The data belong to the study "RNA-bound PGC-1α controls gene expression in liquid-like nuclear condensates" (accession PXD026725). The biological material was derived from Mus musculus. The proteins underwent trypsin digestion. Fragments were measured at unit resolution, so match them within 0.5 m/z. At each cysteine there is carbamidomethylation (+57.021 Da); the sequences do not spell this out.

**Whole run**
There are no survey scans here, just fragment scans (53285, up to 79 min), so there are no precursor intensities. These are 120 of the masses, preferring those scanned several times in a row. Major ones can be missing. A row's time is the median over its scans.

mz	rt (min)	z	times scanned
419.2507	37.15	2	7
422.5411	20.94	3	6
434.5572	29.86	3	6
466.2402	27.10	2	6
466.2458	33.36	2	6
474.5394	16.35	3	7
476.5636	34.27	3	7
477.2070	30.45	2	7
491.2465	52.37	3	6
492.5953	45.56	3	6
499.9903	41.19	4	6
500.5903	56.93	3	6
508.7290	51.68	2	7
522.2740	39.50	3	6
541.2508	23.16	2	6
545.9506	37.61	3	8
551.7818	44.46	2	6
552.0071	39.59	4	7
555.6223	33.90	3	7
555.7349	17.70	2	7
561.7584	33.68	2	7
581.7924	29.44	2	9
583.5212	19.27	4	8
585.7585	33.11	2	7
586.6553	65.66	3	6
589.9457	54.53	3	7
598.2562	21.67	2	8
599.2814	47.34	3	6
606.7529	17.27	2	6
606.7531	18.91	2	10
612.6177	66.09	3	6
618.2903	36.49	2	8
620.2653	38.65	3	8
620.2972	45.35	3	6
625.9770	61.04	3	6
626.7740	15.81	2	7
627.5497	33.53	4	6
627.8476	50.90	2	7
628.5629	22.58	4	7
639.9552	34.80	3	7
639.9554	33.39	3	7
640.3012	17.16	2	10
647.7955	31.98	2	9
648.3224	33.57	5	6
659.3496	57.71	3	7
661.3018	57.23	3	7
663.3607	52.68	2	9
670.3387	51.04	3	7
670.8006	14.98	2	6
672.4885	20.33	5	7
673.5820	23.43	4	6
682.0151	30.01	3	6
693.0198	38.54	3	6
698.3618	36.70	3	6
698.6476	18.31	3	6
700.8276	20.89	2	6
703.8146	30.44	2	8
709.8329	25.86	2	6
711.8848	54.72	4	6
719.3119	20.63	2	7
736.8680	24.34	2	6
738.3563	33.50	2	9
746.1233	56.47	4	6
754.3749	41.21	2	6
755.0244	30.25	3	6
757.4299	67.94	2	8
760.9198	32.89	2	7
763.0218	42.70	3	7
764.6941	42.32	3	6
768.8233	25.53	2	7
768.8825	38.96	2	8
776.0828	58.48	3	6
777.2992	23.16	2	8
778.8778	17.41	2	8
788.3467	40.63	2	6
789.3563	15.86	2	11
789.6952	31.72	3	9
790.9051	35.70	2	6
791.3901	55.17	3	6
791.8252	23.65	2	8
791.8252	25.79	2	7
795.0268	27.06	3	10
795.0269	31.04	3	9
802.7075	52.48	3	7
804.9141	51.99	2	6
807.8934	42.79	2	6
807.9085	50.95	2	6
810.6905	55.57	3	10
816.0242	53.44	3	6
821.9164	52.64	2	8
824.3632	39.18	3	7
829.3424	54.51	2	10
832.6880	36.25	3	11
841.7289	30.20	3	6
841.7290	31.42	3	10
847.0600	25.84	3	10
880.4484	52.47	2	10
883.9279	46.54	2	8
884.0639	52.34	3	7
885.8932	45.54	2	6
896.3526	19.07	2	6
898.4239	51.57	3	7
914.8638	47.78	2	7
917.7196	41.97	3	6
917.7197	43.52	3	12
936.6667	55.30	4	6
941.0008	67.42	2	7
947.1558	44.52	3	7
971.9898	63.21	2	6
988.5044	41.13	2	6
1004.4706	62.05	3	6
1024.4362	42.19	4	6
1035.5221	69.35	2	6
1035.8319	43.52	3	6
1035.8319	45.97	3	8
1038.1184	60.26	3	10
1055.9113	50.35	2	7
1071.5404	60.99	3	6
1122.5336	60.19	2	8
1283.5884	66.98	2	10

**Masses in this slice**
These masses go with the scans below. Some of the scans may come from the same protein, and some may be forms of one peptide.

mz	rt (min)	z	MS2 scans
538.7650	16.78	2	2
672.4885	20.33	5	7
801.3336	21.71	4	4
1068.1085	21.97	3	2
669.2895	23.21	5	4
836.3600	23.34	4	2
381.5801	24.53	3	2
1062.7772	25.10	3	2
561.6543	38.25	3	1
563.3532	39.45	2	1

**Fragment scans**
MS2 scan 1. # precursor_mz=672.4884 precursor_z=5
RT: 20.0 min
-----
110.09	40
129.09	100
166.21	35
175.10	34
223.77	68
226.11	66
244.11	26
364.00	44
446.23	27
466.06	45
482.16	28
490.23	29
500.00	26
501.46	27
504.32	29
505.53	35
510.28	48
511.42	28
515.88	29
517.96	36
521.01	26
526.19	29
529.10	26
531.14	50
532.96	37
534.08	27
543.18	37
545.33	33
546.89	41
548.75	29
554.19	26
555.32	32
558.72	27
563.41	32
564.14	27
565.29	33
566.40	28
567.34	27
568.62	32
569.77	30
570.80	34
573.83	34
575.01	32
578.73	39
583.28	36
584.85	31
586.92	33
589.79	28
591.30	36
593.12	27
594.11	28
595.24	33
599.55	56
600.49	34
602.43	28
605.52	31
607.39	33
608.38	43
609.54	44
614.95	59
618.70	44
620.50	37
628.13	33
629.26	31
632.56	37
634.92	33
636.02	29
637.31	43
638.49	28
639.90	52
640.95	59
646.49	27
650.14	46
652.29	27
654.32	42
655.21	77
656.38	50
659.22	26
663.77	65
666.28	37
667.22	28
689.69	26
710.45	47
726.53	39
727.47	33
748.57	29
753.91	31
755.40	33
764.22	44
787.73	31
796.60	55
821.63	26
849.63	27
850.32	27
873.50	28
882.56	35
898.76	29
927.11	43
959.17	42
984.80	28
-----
Rank 1: NECNQCKAPKPDGPGGGPGGSHM[Oxidation]GGNYGDDRR (confidence 98%)
Matched peaks:
immonium H: 110.09
y_1: 175.10
b_2: 244.11
y_3: 446.23
y_20(2+): 959.17

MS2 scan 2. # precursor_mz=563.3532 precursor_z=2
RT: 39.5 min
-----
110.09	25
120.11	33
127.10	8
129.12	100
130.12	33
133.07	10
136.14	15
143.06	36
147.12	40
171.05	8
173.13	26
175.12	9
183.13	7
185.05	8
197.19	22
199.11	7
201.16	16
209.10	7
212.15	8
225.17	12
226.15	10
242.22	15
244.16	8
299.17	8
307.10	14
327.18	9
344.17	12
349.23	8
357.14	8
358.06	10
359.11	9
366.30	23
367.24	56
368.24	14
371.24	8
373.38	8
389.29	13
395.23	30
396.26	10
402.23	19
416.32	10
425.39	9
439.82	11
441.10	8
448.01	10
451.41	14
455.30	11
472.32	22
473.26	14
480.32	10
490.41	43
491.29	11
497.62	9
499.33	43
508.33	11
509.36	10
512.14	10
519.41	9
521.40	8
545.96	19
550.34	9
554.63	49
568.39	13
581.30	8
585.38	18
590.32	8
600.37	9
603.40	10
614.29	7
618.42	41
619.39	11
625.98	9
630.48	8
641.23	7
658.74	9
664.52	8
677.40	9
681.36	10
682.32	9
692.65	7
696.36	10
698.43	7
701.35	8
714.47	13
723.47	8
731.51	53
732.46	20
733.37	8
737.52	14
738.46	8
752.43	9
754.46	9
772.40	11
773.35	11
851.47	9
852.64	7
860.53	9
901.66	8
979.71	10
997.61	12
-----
Rank 1: [Gln->pyro-Glu]-QIGIIKTNKK (confidence 99%)
Matched peaks:
y_1-H2O: 129.12
y_1: 147.12
a_2: 197.19
b_2: 225.17
y_6(2+): 366.30
a_4: 367.24
y_3-H2O: 371.24
y_3: 389.29
b_4: 395.23
b_4 iso1: 396.26
y_8(2+): 451.41
y_4-H2O: 472.32
y_4: 490.41
b_5: 508.33
precursor-H2O(2+): 554.63
y_5-H2O: 600.37
y_5: 618.42
y_6-NH3: 714.47
y_6: 731.51
y_6 iso1: 732.46
b_7: 737.52
b_7 iso1: 738.46
b_8: 851.47
y_8: 901.66
b_9: 979.71

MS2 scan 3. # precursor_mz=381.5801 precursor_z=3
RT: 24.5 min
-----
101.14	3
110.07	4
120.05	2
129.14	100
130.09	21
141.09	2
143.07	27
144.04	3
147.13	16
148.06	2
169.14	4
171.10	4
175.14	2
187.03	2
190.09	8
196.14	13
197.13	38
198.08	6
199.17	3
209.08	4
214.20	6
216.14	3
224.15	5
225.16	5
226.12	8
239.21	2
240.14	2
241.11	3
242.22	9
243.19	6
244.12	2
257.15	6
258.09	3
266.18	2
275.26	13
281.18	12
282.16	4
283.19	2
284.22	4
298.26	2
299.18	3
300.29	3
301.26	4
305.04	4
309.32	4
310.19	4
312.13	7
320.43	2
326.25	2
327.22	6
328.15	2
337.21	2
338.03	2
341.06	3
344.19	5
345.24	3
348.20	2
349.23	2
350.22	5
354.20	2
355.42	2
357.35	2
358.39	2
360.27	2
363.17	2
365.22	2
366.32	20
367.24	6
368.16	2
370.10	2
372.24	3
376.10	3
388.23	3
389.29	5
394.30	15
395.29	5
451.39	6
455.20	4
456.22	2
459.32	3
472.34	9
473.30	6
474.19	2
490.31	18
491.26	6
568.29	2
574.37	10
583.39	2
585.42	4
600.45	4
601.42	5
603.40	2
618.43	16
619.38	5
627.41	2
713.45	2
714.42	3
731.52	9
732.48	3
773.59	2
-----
Relative to scan 2, the neutral mass is about 17.03 Da heavier. Shared peaks include scan 2's y_1, y_3, y_4, y_5, y_6 and y_6(2+). Moved by the same mass: that scan's b_2 to 242.22.
Rank 1: QIGIIKTNKK (confidence 99%)
Matched peaks:
a_1: 101.14
y_1-H2O: 129.14
y_1: 147.13
a_2: 214.20
b_2-H2O: 224.15
b_2-NH3: 225.16
b_2: 242.22
y_2: 275.26
b_3-H2O: 281.18
b_3: 299.18
y_6(2+): 366.32
y_3: 389.29
b_4-H2O: 394.30
y_4-H2O: 472.34
y_4: 490.31
y_4 iso1: 491.26
y_5: 618.43
y_5 iso1: 619.38
y_6: 731.52
y_6 iso1: 732.48

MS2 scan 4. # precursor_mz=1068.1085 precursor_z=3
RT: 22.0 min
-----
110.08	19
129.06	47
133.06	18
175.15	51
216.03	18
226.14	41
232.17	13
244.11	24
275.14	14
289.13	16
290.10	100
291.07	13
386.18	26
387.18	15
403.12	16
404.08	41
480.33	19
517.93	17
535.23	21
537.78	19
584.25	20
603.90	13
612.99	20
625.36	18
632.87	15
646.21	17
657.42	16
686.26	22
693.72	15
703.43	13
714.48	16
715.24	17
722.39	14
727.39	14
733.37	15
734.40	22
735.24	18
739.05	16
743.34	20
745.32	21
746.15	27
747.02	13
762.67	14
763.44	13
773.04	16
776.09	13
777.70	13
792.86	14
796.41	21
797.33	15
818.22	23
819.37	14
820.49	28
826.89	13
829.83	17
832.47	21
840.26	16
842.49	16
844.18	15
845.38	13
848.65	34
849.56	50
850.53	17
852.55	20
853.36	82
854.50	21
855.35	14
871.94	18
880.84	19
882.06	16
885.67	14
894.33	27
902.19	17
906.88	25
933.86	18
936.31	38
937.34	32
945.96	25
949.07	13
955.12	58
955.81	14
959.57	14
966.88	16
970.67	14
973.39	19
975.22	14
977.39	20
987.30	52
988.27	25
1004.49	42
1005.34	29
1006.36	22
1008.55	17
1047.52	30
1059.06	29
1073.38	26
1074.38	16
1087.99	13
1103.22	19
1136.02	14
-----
Compared with scan 1, this peptide measures about 156.10 Da lighter. The peaks in common include scan 1's b_2 and y_1. Moved by the same mass, divided by the ion's charge: that scan's y_3 to 290.10 (y_2 here), y_20(2+) to 880.84 (y_19(2+) here).
Rank 1: NECNQCKAPKPDGPGGGPGGSHM[Oxidation]GGNYGDDR (confidence 98%)
Matched peaks:
immonium H: 110.08
y_1: 175.15
b_2-H2O: 226.14
b_2: 244.11
y_2: 290.10
b_3: 404.08
y_5: 625.36
b_5: 646.21
y_7: 796.41
y_18(2+): 852.55
y_8: 853.36
y_8 iso1: 854.50
y_19(2+): 880.84
a_8: 977.39

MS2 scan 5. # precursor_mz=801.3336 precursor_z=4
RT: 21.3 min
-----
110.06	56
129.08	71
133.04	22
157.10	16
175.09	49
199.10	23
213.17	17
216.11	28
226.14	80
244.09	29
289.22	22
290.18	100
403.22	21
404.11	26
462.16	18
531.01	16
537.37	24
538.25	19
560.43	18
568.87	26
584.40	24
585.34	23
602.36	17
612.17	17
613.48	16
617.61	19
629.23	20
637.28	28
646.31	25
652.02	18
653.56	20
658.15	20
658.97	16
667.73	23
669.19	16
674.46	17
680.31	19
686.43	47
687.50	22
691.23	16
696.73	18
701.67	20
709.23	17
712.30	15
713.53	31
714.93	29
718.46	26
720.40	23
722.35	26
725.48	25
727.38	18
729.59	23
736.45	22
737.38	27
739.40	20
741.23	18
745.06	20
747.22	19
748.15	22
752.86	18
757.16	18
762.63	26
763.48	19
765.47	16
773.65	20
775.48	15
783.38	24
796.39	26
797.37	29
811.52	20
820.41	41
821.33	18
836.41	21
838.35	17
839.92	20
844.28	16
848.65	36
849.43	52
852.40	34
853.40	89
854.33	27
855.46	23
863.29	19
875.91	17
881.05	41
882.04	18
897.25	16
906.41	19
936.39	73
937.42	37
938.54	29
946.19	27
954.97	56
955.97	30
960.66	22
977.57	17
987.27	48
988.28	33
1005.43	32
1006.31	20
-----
Same neutral mass as scan 4, in a different charge state. The peaks in common include that scan's b_3, b_5, y_1, y_2, y_7, y_8, y_18(2+) and y_19(2+).
Rank 1: NECNQCKAPKPDGPGGGPGGSHM[Oxidation]GGNYGDDR (confidence 99%)
Matched peaks:
immonium H: 110.06
y_1-H2O: 157.10
y_1: 175.09
a_2: 216.11
b_2-H2O: 226.14
b_2: 244.09
y_2: 290.18
b_3: 404.11
y_4: 462.16
b_5-NH3: 629.23
b_5: 646.31
y_6: 739.40
y_16(2+): 775.48
y_7: 796.39
y_18(2+): 852.40
y_8: 853.40
y_8 iso1: 854.33
y_19(2+): 881.05
a_7: 906.41
y_21(2+) or y_29(3+): 987.27
b_8: 1005.43
b_8 iso1: 1006.31

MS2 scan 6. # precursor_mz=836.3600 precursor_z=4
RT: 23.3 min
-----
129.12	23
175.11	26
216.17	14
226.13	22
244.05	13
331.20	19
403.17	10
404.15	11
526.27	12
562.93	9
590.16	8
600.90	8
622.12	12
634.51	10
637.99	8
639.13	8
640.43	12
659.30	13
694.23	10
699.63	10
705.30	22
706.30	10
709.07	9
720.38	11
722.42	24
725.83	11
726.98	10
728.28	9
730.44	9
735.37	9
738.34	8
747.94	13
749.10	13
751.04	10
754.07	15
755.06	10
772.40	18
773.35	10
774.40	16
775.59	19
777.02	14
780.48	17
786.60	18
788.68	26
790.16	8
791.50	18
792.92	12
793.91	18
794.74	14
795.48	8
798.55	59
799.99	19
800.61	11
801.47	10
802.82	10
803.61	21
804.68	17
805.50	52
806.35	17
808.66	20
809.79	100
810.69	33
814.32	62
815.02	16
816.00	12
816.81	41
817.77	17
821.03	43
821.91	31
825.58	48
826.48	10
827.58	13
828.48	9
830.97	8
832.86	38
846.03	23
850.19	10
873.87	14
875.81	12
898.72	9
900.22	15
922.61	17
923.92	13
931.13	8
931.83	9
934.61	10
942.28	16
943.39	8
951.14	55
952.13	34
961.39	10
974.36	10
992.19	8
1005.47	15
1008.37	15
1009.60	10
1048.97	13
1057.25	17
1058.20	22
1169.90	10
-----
Compared with scan 1, this peptide measures about 15.99 Da lighter. The peaks in common include scan 1's b_2 and y_1. Shifted by that mass, divided by the ion's charge: scan 1's y_20(2+) to 951.14.
Rank 1: NECNQCKAPKPDGPGGGPGGSHMGGNYGDDRR (confidence 99%)
Matched peaks:
y_1: 175.11
a_2: 216.17
b_2: 244.05
y_2: 331.20
b_3: 404.15
y_16(2+): 816.81
b_15(2+): 827.58
y_18(2+): 873.87
y_19(2+): 922.61
y_20(2+): 951.14
b_19(2+): 961.39
b_8: 1005.47
y_21(2+): 1008.37

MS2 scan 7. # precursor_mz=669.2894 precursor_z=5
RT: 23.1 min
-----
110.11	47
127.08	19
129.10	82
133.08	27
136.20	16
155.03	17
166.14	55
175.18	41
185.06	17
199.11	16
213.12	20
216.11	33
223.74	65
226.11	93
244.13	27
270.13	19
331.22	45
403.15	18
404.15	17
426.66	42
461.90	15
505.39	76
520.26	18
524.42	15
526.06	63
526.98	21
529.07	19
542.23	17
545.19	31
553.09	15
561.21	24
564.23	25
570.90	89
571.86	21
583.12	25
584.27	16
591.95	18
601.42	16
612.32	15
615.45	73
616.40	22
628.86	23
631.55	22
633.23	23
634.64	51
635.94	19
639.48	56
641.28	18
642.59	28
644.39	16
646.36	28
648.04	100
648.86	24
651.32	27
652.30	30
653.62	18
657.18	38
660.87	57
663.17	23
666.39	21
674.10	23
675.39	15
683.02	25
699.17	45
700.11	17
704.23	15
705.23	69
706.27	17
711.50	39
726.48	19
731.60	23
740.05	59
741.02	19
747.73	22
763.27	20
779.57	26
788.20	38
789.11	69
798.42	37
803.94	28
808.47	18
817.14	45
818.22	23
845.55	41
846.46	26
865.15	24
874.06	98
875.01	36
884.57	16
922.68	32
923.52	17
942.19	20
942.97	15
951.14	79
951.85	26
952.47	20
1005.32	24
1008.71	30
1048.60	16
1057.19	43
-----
The same neutral mass as scan 6, in a different charge state and at about the same time. The peaks in common include scan 6's b_8, y_1, y_2, y_16(2+), y_18(2+), y_19(2+), y_20(2+) and y_21(2+).
Rank 1: NECNQCKAPKPDGPGGGPGGSHMGGNYGDDRR (confidence 99%)
Matched peaks:
immonium H: 110.11
immonium Y: 136.20
y_1: 175.18
a_2: 216.11
y_3(2+): 223.74
b_2: 244.13
y_2: 331.22
y_9(2+): 505.39
y_16(3+): 545.19
y_4: 561.21
y_10(2+) or b_16(3+): 570.90
y_19(3+): 615.45
y_20(3+): 634.64
y_11(2+): 639.48
b_5: 646.36
y_22(3+): 705.23
y_13(2+): 711.50
y_14(2+): 740.05
y_16(2+): 817.14
y_17(2+): 845.55
y_18(2+): 874.06
b_17(2+): 884.57
y_19(2+): 922.68
y_20(2+): 951.14
y_8: 952.47
b_8: 1005.32
y_21(2+): 1008.71
y_22(2+): 1057.19

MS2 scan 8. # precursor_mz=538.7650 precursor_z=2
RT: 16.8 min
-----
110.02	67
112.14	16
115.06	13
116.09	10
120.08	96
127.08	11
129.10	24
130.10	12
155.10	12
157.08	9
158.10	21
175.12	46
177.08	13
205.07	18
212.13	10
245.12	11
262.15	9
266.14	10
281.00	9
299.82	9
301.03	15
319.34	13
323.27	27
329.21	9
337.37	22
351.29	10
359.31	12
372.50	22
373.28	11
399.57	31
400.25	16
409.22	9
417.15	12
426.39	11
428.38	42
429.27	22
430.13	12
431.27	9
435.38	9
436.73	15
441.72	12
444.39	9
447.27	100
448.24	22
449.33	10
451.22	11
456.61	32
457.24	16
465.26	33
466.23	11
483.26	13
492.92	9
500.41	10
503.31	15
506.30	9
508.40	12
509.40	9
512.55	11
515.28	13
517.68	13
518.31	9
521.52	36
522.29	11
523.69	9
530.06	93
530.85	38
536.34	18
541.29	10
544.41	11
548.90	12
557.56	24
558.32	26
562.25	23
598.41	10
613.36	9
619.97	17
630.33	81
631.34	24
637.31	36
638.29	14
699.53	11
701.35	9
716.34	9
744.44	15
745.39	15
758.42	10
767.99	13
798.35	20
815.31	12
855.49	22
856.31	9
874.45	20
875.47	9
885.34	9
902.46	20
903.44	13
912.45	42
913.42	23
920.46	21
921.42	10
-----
Rank 1: FGGPRDQGSR (confidence 99%)
Matched peaks:
y_1-H2O: 157.08
y_1: 175.12
a_2: 177.08
b_2: 205.07
b_3 or y_2: 262.15
y_3: 319.34
b_4: 359.31
y_4: 447.27
y_4 iso1: 448.24
y_9(2+): 465.26
b_5: 515.28
precursor-H2O(2+): 530.06
y_5: 562.25
b_6: 630.33
b_6 iso1: 631.34
b_7: 758.42
b_8-NH3 or y_7-NH3: 798.35
b_8 or y_7: 815.31
b_9: 902.46
b_9 iso1: 903.44

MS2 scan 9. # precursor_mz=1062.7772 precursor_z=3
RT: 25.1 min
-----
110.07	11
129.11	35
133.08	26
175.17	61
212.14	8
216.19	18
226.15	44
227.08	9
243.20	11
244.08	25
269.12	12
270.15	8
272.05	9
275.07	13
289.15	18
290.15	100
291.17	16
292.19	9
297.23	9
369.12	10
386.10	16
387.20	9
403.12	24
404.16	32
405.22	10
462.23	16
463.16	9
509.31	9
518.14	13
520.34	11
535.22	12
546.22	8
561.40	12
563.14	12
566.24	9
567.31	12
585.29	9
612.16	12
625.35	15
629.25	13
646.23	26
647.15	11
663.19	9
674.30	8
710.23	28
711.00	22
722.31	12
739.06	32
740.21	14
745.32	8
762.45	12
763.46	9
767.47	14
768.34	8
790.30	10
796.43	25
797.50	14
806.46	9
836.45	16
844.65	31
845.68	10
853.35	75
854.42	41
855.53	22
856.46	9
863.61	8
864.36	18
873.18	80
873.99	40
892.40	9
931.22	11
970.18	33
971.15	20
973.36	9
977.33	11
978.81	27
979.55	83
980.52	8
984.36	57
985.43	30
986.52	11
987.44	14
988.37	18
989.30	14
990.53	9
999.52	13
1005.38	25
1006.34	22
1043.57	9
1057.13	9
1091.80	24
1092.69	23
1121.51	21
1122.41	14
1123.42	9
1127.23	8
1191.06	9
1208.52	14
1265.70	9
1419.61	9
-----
Relative to scan 4, this peptide measures about 15.99 Da lighter. Shared peaks include scan 4's b_2, b_3, b_5, y_1, y_2, y_5 and y_8. Moved by the same mass, divided by the ion's charge: that scan's y_18(2+) to 844.65, y_19(2+) to 873.18.
Rank 1: NECNQCKAPKPDGPGGGPGGSHMGGNYGDDR (confidence 99%)
Matched peaks:
immonium H: 110.07
y_1: 175.17
b_2-H2O: 226.15
b_2: 244.08
y_2: 290.15
b_3-H2O: 386.10
b_3: 404.16
y_3: 405.22
y_4: 462.23
b_4: 518.14
y_10(2+): 561.40
y_5: 625.35
b_5: 646.23
b_5 iso1: 647.15
y_15(2+): 739.06
y_16(2+): 767.47
y_18(2+): 844.65
y_8: 853.35
y_8 iso1: 854.42
y_19(2+): 873.18
y_21(2+): 978.81
y_9: 984.36
y_9 iso1: 985.43
b_8-NH3: 988.37
b_8-NH3 iso1: 989.30
b_8: 1005.38
y_23(2+): 1091.80
y_10: 1121.51
y_10 iso1: 1122.41
y_24(2+): 1127.23
y_25(2+): 1191.06
y_11: 1208.52
y_14: 1419.61

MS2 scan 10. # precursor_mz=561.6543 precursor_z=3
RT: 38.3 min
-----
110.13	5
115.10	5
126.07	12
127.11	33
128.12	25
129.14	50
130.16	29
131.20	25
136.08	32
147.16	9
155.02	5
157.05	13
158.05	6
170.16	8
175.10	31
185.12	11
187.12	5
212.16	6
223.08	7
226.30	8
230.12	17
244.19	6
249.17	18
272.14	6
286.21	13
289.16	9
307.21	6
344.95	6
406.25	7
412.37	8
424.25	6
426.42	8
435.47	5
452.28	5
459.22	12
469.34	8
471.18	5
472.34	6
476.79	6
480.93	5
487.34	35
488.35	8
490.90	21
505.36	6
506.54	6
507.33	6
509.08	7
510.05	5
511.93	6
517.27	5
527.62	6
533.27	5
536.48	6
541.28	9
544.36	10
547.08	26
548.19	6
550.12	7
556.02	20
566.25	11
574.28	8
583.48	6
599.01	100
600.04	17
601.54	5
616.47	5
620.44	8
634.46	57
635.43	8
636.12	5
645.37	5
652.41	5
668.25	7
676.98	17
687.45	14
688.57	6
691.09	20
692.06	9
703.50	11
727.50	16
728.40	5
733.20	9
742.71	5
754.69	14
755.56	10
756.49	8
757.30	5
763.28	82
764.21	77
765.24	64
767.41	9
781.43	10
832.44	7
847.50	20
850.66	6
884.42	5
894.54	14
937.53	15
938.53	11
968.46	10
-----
Rank 1: no reliable match

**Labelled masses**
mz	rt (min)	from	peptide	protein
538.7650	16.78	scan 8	FGGPRDQGSR	Fus
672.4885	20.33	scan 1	NECNQCKAPKPDGPGGGPGGSHM[Oxidation]GGNYGDDRR	Fus
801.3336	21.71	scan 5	NECNQCKAPKPDGPGGGPGGSHM[Oxidation]GGNYGDDR	Fus
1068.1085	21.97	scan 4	NECNQCKAPKPDGPGGGPGGSHM[Oxidation]GGNYGDDR	Fus
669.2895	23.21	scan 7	NECNQCKAPKPDGPGGGPGGSHMGGNYGDDRR	Fus
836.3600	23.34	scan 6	NECNQCKAPKPDGPGGGPGGSHMGGNYGDDRR	Fus
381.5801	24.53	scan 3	QIGIIKTNKK	Fus
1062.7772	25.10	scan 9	NECNQCKAPKPDGPGGGPGGSHMGGNYGDDR	Fus
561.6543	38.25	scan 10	unassigned	-
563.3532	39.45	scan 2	[Gln->pyro-Glu]-QIGIIKTNKK	Fus

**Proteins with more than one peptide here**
- Scans 1, 2, 3, 4, 5, 6, 7, 8 and 9: 4 peptides of RNA-binding protein FUS (Fus, P56959). These scans cover residues 258-267, 300-309 and 435-466 of its 518 residues.